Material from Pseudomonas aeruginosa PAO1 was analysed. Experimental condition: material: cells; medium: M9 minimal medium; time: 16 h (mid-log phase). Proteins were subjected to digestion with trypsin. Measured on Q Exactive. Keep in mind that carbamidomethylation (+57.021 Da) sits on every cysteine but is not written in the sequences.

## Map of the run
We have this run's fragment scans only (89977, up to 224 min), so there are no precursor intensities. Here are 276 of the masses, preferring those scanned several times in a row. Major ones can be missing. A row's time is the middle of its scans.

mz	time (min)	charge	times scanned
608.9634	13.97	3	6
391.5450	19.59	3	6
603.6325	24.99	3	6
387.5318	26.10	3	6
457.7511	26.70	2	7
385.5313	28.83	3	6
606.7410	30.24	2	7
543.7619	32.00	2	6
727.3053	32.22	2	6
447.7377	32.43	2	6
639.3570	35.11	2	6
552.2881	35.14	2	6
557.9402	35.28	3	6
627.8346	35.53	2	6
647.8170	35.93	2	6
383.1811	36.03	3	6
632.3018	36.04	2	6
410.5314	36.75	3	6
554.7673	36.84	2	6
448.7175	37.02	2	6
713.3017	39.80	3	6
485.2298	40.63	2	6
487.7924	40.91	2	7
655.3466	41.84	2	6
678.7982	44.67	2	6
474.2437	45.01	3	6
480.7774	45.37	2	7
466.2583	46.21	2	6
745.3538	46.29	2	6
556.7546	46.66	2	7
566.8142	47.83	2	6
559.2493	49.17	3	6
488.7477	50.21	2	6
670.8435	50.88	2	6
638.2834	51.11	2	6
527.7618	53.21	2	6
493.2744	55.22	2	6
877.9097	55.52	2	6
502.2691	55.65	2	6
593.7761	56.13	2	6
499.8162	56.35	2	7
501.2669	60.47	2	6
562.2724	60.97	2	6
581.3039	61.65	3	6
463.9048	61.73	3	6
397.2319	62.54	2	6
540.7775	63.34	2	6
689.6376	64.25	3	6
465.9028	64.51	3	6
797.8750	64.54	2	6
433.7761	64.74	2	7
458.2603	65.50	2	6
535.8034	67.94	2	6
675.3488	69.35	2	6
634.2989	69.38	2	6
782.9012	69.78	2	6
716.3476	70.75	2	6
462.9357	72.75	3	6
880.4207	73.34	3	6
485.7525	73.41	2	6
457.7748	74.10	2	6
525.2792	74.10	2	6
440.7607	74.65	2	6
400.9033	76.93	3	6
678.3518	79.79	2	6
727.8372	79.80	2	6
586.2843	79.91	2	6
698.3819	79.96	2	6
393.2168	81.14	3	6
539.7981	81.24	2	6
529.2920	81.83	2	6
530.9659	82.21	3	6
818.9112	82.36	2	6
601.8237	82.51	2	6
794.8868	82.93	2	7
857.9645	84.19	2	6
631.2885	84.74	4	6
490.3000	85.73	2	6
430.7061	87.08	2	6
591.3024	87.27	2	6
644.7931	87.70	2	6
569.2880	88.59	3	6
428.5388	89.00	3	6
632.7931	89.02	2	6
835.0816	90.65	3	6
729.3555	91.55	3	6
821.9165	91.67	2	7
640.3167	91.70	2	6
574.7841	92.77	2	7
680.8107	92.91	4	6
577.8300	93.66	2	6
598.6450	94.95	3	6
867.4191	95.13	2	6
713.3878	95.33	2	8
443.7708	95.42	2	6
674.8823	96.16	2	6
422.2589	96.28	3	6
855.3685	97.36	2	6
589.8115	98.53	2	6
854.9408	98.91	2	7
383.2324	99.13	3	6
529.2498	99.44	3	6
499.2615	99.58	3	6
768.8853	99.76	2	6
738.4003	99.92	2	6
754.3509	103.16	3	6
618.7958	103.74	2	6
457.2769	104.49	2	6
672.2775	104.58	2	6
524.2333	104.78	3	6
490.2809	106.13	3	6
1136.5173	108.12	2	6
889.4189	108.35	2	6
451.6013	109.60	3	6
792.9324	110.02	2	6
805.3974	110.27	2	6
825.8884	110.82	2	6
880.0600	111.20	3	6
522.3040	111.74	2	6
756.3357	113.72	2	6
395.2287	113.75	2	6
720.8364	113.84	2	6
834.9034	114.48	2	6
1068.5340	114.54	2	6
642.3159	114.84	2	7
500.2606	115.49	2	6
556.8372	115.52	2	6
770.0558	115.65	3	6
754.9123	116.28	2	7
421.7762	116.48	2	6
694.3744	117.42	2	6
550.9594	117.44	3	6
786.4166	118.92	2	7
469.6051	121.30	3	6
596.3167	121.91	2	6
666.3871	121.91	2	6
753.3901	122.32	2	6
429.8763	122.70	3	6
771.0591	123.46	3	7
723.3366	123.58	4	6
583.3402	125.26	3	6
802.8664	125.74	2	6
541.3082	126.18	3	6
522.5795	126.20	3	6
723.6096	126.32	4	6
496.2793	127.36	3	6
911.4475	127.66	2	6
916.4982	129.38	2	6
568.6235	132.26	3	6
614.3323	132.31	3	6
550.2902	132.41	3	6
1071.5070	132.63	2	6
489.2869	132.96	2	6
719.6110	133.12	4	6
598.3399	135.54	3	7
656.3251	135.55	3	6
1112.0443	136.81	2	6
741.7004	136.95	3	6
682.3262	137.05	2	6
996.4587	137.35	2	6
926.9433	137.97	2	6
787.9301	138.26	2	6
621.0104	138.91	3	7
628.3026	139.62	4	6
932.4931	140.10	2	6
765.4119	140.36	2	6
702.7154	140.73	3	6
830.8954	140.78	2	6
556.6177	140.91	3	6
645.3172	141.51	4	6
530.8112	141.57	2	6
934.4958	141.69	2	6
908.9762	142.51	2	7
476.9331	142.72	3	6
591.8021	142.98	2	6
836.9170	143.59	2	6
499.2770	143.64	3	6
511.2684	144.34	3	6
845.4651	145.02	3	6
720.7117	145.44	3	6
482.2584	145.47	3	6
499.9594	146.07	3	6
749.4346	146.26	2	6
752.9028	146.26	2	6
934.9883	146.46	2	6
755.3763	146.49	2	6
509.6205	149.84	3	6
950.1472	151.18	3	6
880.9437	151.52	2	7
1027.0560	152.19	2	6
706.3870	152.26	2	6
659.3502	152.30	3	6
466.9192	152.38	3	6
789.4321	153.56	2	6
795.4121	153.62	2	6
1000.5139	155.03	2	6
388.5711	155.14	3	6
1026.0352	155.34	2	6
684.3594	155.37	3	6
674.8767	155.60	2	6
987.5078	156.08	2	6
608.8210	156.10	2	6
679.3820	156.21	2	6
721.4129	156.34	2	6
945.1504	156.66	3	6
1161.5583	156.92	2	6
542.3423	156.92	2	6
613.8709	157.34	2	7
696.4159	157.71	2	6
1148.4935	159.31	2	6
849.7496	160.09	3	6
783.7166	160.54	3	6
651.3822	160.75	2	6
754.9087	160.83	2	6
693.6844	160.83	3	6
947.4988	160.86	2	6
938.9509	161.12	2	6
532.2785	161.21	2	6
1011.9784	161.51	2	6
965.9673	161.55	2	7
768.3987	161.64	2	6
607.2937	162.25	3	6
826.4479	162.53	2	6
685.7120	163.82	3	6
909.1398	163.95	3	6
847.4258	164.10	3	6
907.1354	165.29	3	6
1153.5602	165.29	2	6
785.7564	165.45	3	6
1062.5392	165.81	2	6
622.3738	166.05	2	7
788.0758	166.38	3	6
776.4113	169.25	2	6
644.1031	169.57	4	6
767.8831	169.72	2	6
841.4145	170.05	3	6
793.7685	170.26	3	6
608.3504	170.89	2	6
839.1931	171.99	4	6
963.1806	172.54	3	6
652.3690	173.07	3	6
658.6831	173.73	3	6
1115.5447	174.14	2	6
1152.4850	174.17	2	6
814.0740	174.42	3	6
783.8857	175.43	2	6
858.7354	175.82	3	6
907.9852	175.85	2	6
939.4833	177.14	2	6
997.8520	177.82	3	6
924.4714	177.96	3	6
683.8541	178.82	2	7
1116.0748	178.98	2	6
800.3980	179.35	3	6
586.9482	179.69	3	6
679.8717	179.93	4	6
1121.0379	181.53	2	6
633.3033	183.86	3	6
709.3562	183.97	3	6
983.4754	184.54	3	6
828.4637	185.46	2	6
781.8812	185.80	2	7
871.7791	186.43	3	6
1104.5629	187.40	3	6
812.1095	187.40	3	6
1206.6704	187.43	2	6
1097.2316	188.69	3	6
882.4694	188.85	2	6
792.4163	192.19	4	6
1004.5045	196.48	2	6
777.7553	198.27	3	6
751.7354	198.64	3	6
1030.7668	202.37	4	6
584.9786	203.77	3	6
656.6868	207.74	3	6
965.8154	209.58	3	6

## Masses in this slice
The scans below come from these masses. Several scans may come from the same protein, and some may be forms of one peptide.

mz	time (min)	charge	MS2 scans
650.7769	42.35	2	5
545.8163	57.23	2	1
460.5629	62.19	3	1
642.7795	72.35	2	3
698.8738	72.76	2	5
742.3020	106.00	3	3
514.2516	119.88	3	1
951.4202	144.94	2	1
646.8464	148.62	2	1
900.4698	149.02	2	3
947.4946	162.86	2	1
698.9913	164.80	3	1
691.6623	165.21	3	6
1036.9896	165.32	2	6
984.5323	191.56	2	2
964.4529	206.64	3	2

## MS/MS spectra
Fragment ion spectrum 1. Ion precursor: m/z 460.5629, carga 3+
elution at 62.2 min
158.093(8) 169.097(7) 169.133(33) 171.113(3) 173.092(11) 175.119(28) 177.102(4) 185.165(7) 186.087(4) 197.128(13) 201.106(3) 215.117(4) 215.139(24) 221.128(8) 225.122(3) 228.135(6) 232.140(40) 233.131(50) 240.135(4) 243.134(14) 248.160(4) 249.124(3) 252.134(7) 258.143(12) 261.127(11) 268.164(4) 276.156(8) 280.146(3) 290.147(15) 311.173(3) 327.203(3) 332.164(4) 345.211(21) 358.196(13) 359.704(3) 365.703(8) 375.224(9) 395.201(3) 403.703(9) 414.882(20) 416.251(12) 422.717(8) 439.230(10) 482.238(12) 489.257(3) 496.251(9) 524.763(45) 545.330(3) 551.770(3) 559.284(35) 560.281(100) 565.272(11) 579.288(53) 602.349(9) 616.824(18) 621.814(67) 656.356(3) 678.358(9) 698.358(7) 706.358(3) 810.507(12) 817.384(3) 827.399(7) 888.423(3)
Best candidate: M(ox)LAGFERPTEGR, probability 99%
Source protein: Spermidine/putrescine import ATP-binding protein PotA (spuF, Q9I6I9)
Fragment annotation: y1-NH3 at 158.093, y1 at 175.119, b2-CH4SO at 197.128, y2 at 232.140, a2 at 233.131, b2 at 261.127, b3-CH4SO at 268.164, y5^2 at 280.146, b3 at 332.164, y6^2 at 358.196, y7^2 at 422.717, precursor-CH4SO^3 at 439.230, y8^2 at 496.251, y9^2 at 524.763, y10-NH3^2 at 551.770, y5 at 559.284, y10^2 at 560.281, y11^2 at 616.824, y6-NH3 at 698.358, y7-NH3 at 827.399

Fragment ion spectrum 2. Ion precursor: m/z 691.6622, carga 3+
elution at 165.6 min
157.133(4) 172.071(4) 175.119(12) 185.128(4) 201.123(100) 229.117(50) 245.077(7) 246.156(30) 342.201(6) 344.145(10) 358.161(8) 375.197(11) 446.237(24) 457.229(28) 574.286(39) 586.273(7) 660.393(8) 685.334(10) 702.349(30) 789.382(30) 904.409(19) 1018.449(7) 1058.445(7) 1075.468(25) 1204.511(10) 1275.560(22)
Best candidate: DILDEVLAEGNDSQQAEAR, probability 99%
Source protein: Motility hub protein FimV (fimV, Q9HZA6)
Fragment annotation: int(LA-CO) at 157.133, int(GN) at 172.071, y1 at 175.119, int(LA) at 185.128, a2 at 201.123, b2 at 229.117, int(DE) at 245.077, y2 at 246.156, b3 at 342.201, int(DEV) at 344.145, int(LDE) at 358.161, y3 at 375.197, y4 at 446.237, b4 at 457.229, y5 at 574.286, b5 at 586.273, b6 at 685.334, y6 at 702.349, y7 at 789.382, y8 at 904.409, y9 at 1018.449, y10-NH3 at 1058.445, y10 at 1075.468, y11 at 1204.511, y12 at 1275.560

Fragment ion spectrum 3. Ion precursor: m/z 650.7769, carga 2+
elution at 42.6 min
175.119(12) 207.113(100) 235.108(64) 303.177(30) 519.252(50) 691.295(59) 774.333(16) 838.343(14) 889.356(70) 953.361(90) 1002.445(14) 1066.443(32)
Best candidate: AYIDM(ox)GDSEGAR, probability 99%
Source protein: Motility hub protein FimV (fimV, Q9HZA6)
Fragment annotation: y1 at 175.119, a2 at 207.113, b2 at 235.108, y3 at 303.177, y5 at 519.252, y7 at 691.295, y8-CH4SO at 774.333, y8 at 838.343, y9 at 953.361, y10-CH4SO at 1002.445, y10 at 1066.443

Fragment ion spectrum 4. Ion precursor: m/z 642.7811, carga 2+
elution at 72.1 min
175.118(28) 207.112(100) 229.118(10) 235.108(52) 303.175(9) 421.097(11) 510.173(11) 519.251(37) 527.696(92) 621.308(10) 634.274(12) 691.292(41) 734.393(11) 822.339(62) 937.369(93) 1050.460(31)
Against scan 3, this peptide measures about 15.99 Da lighter. Shared peaks include that scan's b2, y1, y3, y5 and y7. Shifted by that mass: that scan's y8 to 822.339, y9 to 937.369, y10 to 1050.460.
Best candidate: AYIDMGDSEGAR, probability 99%
Source protein: Motility hub protein FimV (fimV, Q9HZA6)
Fragment annotation: y1 at 175.118, a2 at 207.112, int(ID) at 229.118, b2 at 235.108, y3 at 303.175, y5 at 519.251, y6 at 634.274, y7 at 691.292, y8 at 822.339, y9 at 937.369, y10 at 1050.460

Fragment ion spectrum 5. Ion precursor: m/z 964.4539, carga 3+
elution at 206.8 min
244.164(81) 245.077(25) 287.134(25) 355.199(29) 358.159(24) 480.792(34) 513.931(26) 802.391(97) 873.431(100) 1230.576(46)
Best candidate: GEDSFAAQLDEVSAQLDELASNLDEPK, probability 60%; or other, probability 40%
Source protein: Motility hub protein FimV (fimV, Q9HZA6), if the peptide is right
Fragment annotation: y2 at 244.164, int(ED) at 245.077, int(SAQ) at 287.134, y3-H2O at 355.199, int(LDE) at 358.159, y7 at 802.391, y8 at 873.431, y11 at 1230.576

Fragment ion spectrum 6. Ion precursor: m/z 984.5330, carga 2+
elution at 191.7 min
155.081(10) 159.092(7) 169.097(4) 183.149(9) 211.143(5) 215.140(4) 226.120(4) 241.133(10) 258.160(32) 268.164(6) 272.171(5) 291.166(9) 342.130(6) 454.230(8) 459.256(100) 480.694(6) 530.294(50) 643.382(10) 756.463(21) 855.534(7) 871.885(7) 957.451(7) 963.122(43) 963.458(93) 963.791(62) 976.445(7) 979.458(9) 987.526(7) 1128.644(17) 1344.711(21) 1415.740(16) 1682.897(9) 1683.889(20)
Best candidate: WVGPLADTSWVLLAPAGSK, probability 99%
Source protein: Solute-binding protein family 3/N-terminal domain-containing protein (PA5137, Q9HU47)
Fragment annotation: int(GP) at 155.081, W immonium at 159.092, int(AP) at 169.097, int(PL-CO) at 183.149, int(PL) at 211.143, int(PAG) at 226.120, a2 at 258.160, int(GPL) at 268.164, y3 at 291.166, y5 at 459.256, y6 at 530.294, y7 at 643.382, y8 at 756.463, y9 at 855.534, y11 at 1128.644, y13 at 1344.711, y14 at 1415.740, y17 at 1682.897

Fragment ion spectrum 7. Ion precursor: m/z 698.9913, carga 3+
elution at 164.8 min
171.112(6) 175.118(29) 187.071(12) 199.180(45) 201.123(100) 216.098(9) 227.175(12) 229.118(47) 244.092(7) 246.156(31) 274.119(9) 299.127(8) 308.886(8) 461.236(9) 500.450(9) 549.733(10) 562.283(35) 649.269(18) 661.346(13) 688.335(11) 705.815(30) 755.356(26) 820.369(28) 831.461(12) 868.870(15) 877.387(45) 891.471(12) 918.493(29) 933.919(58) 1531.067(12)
Best candidate: DILDEVLAEGNDSQQAEAR with a sodium ion in place of a proton (+21.982 Da) (unlocalised), probability 40%; or other, probability 60%
Source protein: Motility hub protein FimV (fimV, Q9HZA6), if the peptide is right
Fragment annotation: y1 at 175.118, int(IL-CO) at 199.180, a2 at 201.123, int(SQ) at 216.098, int(IL) at 227.175, b2 at 229.118, y2 at 246.156, y12^2 at 649.269, y13^2 at 705.815, y14^2 at 755.356, y16-NH3^2 at 868.870, y16^2 at 877.387, y17^2 at 933.919

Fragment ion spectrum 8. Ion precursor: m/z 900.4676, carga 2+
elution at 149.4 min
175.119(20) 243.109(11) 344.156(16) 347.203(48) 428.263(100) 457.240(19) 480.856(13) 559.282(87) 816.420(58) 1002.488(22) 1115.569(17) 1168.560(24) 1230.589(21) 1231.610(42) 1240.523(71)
Best candidate: LTGGQIDLWATTDPVGR, probability 90%
Source protein: Solute-binding protein family 3/N-terminal domain-containing protein (PA5137, Q9HU47)
Fragment annotation: y1 at 175.119, int(GGQ) at 243.109, int(TGGQ) at 344.156, y4 at 428.263, b5 at 457.240, y8 at 816.420, y9 at 1002.488, y10 at 1115.569, y11 at 1230.589

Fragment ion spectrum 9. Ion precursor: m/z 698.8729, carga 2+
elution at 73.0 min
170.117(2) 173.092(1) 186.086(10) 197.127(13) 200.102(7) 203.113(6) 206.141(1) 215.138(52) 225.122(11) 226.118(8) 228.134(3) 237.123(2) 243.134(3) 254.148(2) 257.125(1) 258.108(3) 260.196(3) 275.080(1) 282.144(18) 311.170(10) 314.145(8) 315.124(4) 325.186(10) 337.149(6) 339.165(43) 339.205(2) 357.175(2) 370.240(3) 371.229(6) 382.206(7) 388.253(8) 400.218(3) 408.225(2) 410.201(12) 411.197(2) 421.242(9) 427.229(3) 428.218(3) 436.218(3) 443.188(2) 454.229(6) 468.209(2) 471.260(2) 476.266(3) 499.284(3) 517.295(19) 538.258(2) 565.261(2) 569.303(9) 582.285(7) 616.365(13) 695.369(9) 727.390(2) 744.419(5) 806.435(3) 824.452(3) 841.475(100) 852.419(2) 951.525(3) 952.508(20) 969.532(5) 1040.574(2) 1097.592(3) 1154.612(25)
Best candidate: EIGGAQPQVEQLK, probability 99%
Source protein: Motility hub protein FimV (fimV, Q9HZA6)
Fragment annotation: int(GGA) at 186.086, int(AQ) at 200.102, a2 at 215.138, b2-H2O at 225.122, int(QP) at 226.118, int(QV) at 228.134, b2 at 243.134, int(GAQ) at 257.125, int(EQ) at 258.108, y2 at 260.196, b3-H2O at 282.144, int(GGAQ) at 314.145, int(PQV) at 325.186, b4-H2O at 339.165, b4 at 357.175, y3-H2O at 370.240, y3-NH3 at 371.229, y3 at 388.253, b5-H2O at 410.201, y7^2 at 421.242, int(PQVE) at 454.229, y8-H2O^2 at 476.266, y4-H2O at 499.284, y4 at 517.295, b6-H2O at 538.258, y11-NH3^2 at 569.303, int(PQVEQ) at 582.285, y5 at 616.365, int(PQVEQL) at 695.369, y6-NH3 at 727.390, y6 at 744.419, y7-NH3 at 824.452, y7 at 841.475, y8-H2O at 951.525, y8-NH3 at 952.508, y8 at 969.532, y9 at 1040.574, y10 at 1097.592, y11 at 1154.612

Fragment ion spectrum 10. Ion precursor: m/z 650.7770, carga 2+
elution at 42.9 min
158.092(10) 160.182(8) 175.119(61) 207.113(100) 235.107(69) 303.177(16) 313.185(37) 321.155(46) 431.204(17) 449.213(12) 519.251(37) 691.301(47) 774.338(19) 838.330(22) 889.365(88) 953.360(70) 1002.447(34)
The same precursor as scan 3 and at about the same time. The peaks in common include scan 3's b2, y1, y3, y5, y7, y8 and y9.
Best candidate: AYIDM(ox)GDSEGAR, probability 99%
Source protein: Motility hub protein FimV (fimV, Q9HZA6)
Fragment annotation: y1-NH3 at 158.092, y1 at 175.119, a2 at 207.113, b2 at 235.107, y3 at 303.177, y5 at 519.251, y7 at 691.301, y8-CH4SO at 774.338, y8 at 838.330, y9-CH4SO at 889.365, y9 at 953.360, y10-CH4SO at 1002.447

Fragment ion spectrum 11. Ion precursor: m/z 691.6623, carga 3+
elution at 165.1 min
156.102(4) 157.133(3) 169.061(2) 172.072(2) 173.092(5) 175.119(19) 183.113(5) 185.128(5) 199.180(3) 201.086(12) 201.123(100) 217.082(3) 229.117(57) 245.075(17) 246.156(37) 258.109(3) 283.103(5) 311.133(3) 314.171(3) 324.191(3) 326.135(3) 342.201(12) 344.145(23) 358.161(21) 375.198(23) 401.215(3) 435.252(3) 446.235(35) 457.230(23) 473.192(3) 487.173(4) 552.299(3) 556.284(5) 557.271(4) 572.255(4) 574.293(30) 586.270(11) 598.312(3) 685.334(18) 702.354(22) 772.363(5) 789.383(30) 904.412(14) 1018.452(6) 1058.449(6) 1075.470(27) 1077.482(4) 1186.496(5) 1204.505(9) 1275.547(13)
The same precursor as scan 2. Recurring here: scan 2's y5, y6, y7, y8, y9, y10, y11 and y12.
Best candidate: DILDEVLAEGNDSQQAEAR, probability 99%
Source protein: Motility hub protein FimV (fimV, Q9HZA6)
Fragment annotation: int(LA-CO) at 157.133, int(GN) at 172.072, int(AE-CO) at 173.092, y1 at 175.119, int(LA) at 185.128, int(AE) at 201.086, a2 at 201.123, int(DE-CO) at 217.082, b2 at 229.117, int(DE) at 245.075, y2 at 246.156, int(AEG) at 258.109, int(LAE) at 314.171, b3-H2O at 324.191, int(DEV-H2O) at 326.135, b3 at 342.201, int(DEV) at 344.145, int(LDE) at 358.161, y3 at 375.198, y4 at 446.235, b4 at 457.230, y5-H2O at 556.284, y5-NH3 at 557.271, y5 at 574.293, b5 at 586.270, b6 at 685.334, y6 at 702.354, y7-NH3 at 772.363, y7 at 789.383, y8 at 904.412, y9 at 1018.452, y10-NH3 at 1058.449, y10 at 1075.470, y11-H2O at 1186.496, y11 at 1204.505, y12 at 1275.547

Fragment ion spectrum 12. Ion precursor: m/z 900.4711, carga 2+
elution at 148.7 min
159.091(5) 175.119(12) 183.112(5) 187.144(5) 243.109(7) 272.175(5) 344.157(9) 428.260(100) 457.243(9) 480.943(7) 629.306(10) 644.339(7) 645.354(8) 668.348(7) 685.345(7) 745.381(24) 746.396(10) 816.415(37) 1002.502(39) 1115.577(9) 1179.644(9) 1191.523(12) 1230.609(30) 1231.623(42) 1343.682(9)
The same precursor as scan 8. The peaks in common include scan 8's b5, y1, y4, y8, y9, y10 and y11.
Best candidate: LTGGQIDLWATTDPVGR, probability 99%
Source protein: Solute-binding protein family 3/N-terminal domain-containing protein (PA5137, Q9HU47)
Fragment annotation: W immonium at 159.091, y1 at 175.119, a2 at 187.144, int(GGQ) at 243.109, int(TGGQ) at 344.157, y4 at 428.260, b5 at 457.243, y6 at 644.339, b7 at 685.345, y7 at 745.381, y8 at 816.415, y9 at 1002.502, y10 at 1115.577, y11 at 1230.609, y11 13C at 1231.623, y12 at 1343.682

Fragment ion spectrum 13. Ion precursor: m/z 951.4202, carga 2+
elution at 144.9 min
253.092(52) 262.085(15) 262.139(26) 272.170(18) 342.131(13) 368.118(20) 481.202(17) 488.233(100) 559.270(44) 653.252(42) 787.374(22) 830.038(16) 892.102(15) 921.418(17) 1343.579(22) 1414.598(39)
Best candidate: HDDLGDFSLDLDAPEDK, probability 99%
Source protein: Motility hub protein FimV (fimV, Q9HZA6)
Fragment annotation: b2 at 253.092, y2 at 262.139, int(PED) at 342.131, b3 at 368.118, b4 at 481.202, y4 at 488.233, y5 at 559.270, b6 at 653.252, y7 at 787.374, b12 at 1343.579, b13 at 1414.598

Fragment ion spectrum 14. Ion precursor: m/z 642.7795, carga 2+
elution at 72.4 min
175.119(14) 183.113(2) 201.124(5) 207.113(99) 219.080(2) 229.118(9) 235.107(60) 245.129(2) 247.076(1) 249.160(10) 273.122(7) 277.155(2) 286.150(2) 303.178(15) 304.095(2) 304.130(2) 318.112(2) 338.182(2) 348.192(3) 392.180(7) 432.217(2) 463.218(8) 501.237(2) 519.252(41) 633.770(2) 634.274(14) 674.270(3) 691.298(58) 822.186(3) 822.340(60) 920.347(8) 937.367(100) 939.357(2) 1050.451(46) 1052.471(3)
The same precursor as scan 4 and at about the same time. The peaks in common include scan 4's y1, y3, y5, y6, y7, y8, y9 and y10.
Best candidate: AYIDMGDSEGAR, probability 99%
Source protein: Motility hub protein FimV (fimV, Q9HZA6)
Fragment annotation: y1 at 175.119, int(ID-CO) at 201.124, a2 at 207.113, int(DM-CO) at 219.080, int(ID) at 229.118, b2 at 235.107, int(DM) at 247.076, int(YI-CO) at 249.160, int(YI) at 277.155, y3-NH3 at 286.150, y3 at 303.178, int(DMG) at 304.095, b3 at 348.192, int(YID) at 392.180, y4 at 432.217, b4 at 463.218, y5-H2O at 501.237, y5 at 519.252, precursor-H2O^2 at 633.770, y6 at 634.274, y7-NH3 at 674.270, y7 at 691.298, y8 at 822.340, y9-NH3 at 920.347, y9 at 937.367, y10 at 1050.451

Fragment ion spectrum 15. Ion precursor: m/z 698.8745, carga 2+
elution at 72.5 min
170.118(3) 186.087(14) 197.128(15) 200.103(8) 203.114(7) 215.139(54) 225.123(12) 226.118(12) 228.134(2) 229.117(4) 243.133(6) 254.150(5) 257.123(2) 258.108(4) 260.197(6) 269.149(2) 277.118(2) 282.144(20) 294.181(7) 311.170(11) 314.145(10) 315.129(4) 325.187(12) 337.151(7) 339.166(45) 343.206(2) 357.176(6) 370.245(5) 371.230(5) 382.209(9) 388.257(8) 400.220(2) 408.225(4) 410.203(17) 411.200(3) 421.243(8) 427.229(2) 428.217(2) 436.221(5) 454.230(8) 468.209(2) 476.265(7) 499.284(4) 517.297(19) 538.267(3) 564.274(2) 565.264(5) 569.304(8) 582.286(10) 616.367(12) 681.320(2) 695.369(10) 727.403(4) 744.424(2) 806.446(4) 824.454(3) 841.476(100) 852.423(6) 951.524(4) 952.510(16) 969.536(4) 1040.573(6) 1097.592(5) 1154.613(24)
Same precursor as scan 9. Recurring here: that scan's y5, y6, y7, y7^2, y8, y9, y10 and y11.
Best candidate: EIGGAQPQVEQLK, probability 99%
Source protein: Motility hub protein FimV (fimV, Q9HZA6)
Fragment annotation: int(GGA) at 186.087, int(AQ) at 200.103, a2 at 215.139, b2-H2O at 225.123, int(QP) at 226.118, int(QV) at 228.134, int(VE) at 229.117, b2 at 243.133, int(GAQ) at 257.123, int(EQ) at 258.108, y2 at 260.197, b3-H2O at 282.144, int(GGAQ) at 314.145, int(PQV) at 325.187, b4-H2O at 339.166, b4 at 357.176, y3-H2O at 370.245, y3-NH3 at 371.230, y3 at 388.257, a5 at 400.220, b5-H2O at 410.203, y7^2 at 421.243, b5 at 428.217, int(PQVE) at 454.230, y8-H2O^2 at 476.265, y4-H2O at 499.284, y4 at 517.297, b6-H2O at 538.267, y11-NH3^2 at 569.304, int(PQVEQ) at 582.286, y5 at 616.367, int(PQVEQL) at 695.369, y6-NH3 at 727.403, y6 at 744.424, y7-NH3 at 824.454, y7 at 841.476, y8-H2O at 951.524, y8-NH3 at 952.510, y8 at 969.536, y9 at 1040.573, y10 at 1097.592, y11 at 1154.613

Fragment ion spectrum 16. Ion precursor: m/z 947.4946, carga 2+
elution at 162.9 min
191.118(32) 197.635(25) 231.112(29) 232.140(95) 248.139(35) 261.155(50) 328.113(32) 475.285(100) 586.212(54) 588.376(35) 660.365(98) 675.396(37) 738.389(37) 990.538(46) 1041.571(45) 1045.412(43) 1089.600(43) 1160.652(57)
Best candidate: QFDETLAVDTVSLTINK, probability 90%
Source protein: Spermidine/putrescine import ATP-binding protein PotA (spuF, Q9I6I9)
Fragment annotation: a2 at 248.139, y2 at 261.155, y4 at 475.285, y5 at 588.376, y6 at 675.396, y9 at 990.538, y10 at 1089.600, y11 at 1160.652

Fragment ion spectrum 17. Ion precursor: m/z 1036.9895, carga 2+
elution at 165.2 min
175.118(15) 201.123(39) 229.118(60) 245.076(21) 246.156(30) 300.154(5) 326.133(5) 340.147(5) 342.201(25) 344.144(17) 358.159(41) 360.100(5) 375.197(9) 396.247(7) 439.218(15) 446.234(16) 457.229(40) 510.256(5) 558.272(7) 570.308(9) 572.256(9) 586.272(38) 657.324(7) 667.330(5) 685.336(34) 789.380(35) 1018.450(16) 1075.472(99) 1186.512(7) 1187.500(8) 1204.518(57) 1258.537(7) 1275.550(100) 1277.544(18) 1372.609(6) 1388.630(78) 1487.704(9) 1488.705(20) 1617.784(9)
Same neutral mass as scan 2, in a different charge state and at about the same time. Recurring here: scan 2's y2, y3, y4, y7, y9, y10, y11 and y12.
Best candidate: DILDEVLAEGNDSQQAEAR, probability 99%
Source protein: Motility hub protein FimV (fimV, Q9HZA6)
Fragment annotation: y1 at 175.118, a2 at 201.123, b2 at 229.118, int(DE) at 245.076, y2 at 246.156, int(DEV-H2O) at 326.133, int(LDE-H2O) at 340.147, b3 at 342.201, int(DEV) at 344.144, int(LDE) at 358.159, y3 at 375.197, b4-H2O at 439.218, y4 at 446.234, b4 at 457.229, a5 at 558.272, b5 at 586.272, b6-H2O at 667.330, b6 at 685.336, y7 at 789.380, y9 at 1018.450, y10 at 1075.472, y11-H2O at 1186.512, y11 at 1204.518, y12 at 1275.550, y13 at 1388.630, y14 at 1487.704

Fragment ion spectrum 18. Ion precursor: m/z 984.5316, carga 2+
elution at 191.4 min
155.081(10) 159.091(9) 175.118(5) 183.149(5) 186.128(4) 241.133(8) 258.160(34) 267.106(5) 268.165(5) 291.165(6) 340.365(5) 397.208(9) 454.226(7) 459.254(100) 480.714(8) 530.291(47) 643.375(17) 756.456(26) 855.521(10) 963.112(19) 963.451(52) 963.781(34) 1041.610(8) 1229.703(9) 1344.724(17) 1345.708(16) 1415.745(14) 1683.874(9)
Same precursor as scan 6 and at about the same time. Shared peaks include that scan's y3, y5, y6, y7, y8, y9, y13 and y14.
Best candidate: WVGPLADTSWVLLAPAGSK, probability 99%
Source protein: Solute-binding protein family 3/N-terminal domain-containing protein (PA5137, Q9HU47)
Fragment annotation: int(GP) at 155.081, W immonium at 159.091, a2 at 258.160, int(GPL) at 268.165, y3 at 291.165, int(PLAD) at 397.208, y5 at 459.254, y6 at 530.291, y7 at 643.375, y8 at 756.456, y9 at 855.521, y10 at 1041.610, y12 at 1229.703, y13 at 1344.724, y14 at 1415.745

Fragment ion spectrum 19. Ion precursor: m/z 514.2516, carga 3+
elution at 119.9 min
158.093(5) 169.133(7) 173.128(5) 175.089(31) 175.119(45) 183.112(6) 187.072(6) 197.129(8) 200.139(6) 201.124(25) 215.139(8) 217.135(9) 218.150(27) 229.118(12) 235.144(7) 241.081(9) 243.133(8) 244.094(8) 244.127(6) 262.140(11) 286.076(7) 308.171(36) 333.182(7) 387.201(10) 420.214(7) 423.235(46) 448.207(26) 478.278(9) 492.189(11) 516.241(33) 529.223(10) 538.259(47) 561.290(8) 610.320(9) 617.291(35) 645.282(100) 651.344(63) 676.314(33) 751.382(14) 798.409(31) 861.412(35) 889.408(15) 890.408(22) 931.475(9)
Best candidate: no reliable match

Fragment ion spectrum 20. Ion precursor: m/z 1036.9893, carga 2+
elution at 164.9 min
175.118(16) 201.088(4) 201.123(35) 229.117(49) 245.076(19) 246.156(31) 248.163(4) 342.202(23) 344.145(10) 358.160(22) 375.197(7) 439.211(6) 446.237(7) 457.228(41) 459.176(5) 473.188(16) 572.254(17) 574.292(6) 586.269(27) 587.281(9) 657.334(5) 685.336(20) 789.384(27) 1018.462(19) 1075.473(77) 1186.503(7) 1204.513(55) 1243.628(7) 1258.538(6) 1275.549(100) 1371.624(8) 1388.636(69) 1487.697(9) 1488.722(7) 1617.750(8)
Same precursor as scan 17 and at about the same time. Recurring here: scan 17's y4, y7, y9, y10, y11, y12, y13 and y14.
Best candidate: DILDEVLAEGNDSQQAEAR, probability 99%
Source protein: Motility hub protein FimV (fimV, Q9HZA6)
Fragment annotation: y1 at 175.118, int(AE) at 201.088, a2 at 201.123, b2 at 229.117, int(DE) at 245.076, y2 at 246.156, b3 at 342.202, int(DEV) at 344.145, int(LDE) at 358.160, y3 at 375.197, y4 at 446.237, b4 at 457.228, y5 at 574.292, b5 at 586.269, b6 at 685.336, y7 at 789.384, y9 at 1018.462, y10 at 1075.473, y11-H2O at 1186.503, y11 at 1204.513, y12 at 1275.549, b13 at 1371.624, y13 at 1388.636, y14 at 1487.697

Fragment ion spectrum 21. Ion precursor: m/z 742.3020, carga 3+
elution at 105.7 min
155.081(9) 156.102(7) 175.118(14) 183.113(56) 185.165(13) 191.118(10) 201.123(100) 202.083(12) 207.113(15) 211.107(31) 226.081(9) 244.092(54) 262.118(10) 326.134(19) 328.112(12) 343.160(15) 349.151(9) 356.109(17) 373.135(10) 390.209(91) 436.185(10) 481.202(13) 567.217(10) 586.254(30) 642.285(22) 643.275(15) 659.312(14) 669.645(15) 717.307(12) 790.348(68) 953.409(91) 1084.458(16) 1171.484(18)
Best candidate: not identified

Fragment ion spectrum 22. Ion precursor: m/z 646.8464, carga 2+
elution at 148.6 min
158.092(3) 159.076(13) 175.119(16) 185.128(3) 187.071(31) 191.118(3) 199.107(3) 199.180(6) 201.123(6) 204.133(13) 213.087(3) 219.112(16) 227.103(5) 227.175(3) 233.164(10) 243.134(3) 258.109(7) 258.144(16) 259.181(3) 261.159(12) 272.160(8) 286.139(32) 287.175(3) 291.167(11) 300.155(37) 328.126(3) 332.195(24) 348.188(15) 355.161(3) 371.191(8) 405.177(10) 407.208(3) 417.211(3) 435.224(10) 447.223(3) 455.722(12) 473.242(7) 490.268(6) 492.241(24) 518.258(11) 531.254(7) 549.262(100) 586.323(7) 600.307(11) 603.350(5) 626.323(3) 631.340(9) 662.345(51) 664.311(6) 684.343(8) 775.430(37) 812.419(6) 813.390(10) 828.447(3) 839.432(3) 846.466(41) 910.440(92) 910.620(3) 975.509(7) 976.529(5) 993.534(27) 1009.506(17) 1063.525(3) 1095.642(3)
Best candidate: GEIFALLGGSGSGK, probability 99%
Source protein: Spermidine/putrescine import ATP-binding protein PotA (spuF, Q9I6I9)
Fragment annotation: a2 at 159.076, int(AL) at 185.128, b2 at 187.071, int(FA-CO) at 191.118, int(LL-CO) at 199.180, y2 at 204.133, int(FA) at 219.112, int(LL) at 227.175, int(IF-CO) at 233.164, int(EI) at 243.134, int(IF) at 261.159, a3 at 272.160, y3 at 291.167, b3 at 300.155, int(IFA) at 332.195, y4 at 348.188, y5-H2O at 417.211, y5 at 435.224, b4 at 447.223, a5 at 490.268, y6 at 492.241, b5 at 518.258, y7-H2O at 531.254, y7 at 549.262, a6 at 603.350, b6 at 631.340, y8 at 662.345, y9 at 775.430, y10 at 846.466, y11 at 993.534
Probable co-eluting peptide: DGIVPEQFFSR (2+), giving y1 at 175.119, b3 at 286.139, y5 at 684.343, y6 at 813.390, y7 at 910.440, y8 at 1009.506

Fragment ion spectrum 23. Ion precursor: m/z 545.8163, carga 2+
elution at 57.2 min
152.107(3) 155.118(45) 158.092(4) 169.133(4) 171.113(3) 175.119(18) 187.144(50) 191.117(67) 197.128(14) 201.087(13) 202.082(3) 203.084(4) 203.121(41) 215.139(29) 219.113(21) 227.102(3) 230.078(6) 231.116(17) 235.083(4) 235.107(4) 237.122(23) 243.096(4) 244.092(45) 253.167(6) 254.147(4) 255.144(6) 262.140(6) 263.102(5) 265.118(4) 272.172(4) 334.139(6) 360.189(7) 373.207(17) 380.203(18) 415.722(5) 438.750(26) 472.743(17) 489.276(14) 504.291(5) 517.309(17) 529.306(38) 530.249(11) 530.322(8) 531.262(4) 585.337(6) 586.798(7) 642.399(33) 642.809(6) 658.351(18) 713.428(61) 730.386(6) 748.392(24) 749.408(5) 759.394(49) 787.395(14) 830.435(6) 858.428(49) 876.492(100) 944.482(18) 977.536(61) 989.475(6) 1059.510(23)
Best candidate: ITYALRPEK, probability 99%
Source protein: Spermidine/putrescine import ATP-binding protein PotA (spuF, Q9I6I9)
Fragment annotation: a2 at 187.144, b2-H2O at 197.128, b2 at 215.139, b3-H2O at 360.189, y3 at 373.207, y7^2 at 438.750, y8^2 at 489.276, int(YALR) at 504.291, y4 at 529.306, y6 at 713.428, y7 at 876.492, y8 at 977.536
Probable co-eluting peptide: VMAEEGLSPR (2+), giving y1 at 175.119, b2 at 231.116, y2 at 272.172, y6 at 658.351, y7 at 787.395, y8 at 858.428, y9 at 989.475

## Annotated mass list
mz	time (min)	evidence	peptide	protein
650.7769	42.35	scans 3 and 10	AYIDM(ox)GDSEGAR	fimV
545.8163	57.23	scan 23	ITYALRPEK	spuF
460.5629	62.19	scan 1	M(ox)LAGFERPTEGR	spuF
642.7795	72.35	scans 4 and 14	AYIDMGDSEGAR	fimV
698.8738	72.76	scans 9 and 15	EIGGAQPQVEQLK	fimV
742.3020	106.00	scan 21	unassigned	-
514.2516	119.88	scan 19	unassigned	-
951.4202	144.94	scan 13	HDDLGDFSLDLDAPEDK	fimV
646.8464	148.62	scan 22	GEIFALLGGSGSGK	spuF
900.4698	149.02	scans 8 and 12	LTGGQIDLWATTDPVGR	Solute-binding protein family 3/N-terminal domain-containing protein (Q9HU47)
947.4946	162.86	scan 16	QFDETLAVDTVSLTINK	spuF
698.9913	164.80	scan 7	DILDEVLAEGNDSQQAEAR with a sodium ion in place of a proton (+21.982 Da) (unlocalised) (only a guess)	fimV, if the peptide is right
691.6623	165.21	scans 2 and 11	DILDEVLAEGNDSQQAEAR	fimV
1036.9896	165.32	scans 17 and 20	DILDEVLAEGNDSQQAEAR	fimV
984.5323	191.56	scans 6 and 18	WVGPLADTSWVLLAPAGSK	Solute-binding protein family 3/N-terminal domain-containing protein (Q9HU47)
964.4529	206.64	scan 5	GEDSFAAQLDEVSAQLDELASNLDEPK (uncertain)	fimV, if the peptide is right

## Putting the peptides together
- Scans 1, 16, 22 and 23: 4 peptides of Spermidine/putrescine import ATP-binding protein PotA (spuF, Q9I6I9). These scans cover residues 31-61, 67-78 and 297-305 of its 384 residues.
- Scans 2, 3, 4, 9, 10, 11, 13, 14, 15, 17 and 20: 4 peptides of Motility hub protein FimV (fimV, Q9HZA6). These scans cover residues 606-618, 738-754 and 882-912 of its 919 residues. Scans 5 and 7 may belong here too.
- Scans 6, 8, 12 and 18: 2 peptides of Solute-binding protein family 3/N-terminal domain-containing protein (PA5137, Q9HU47). These scans cover residues 112-130 and 176-192 of its 251 residues.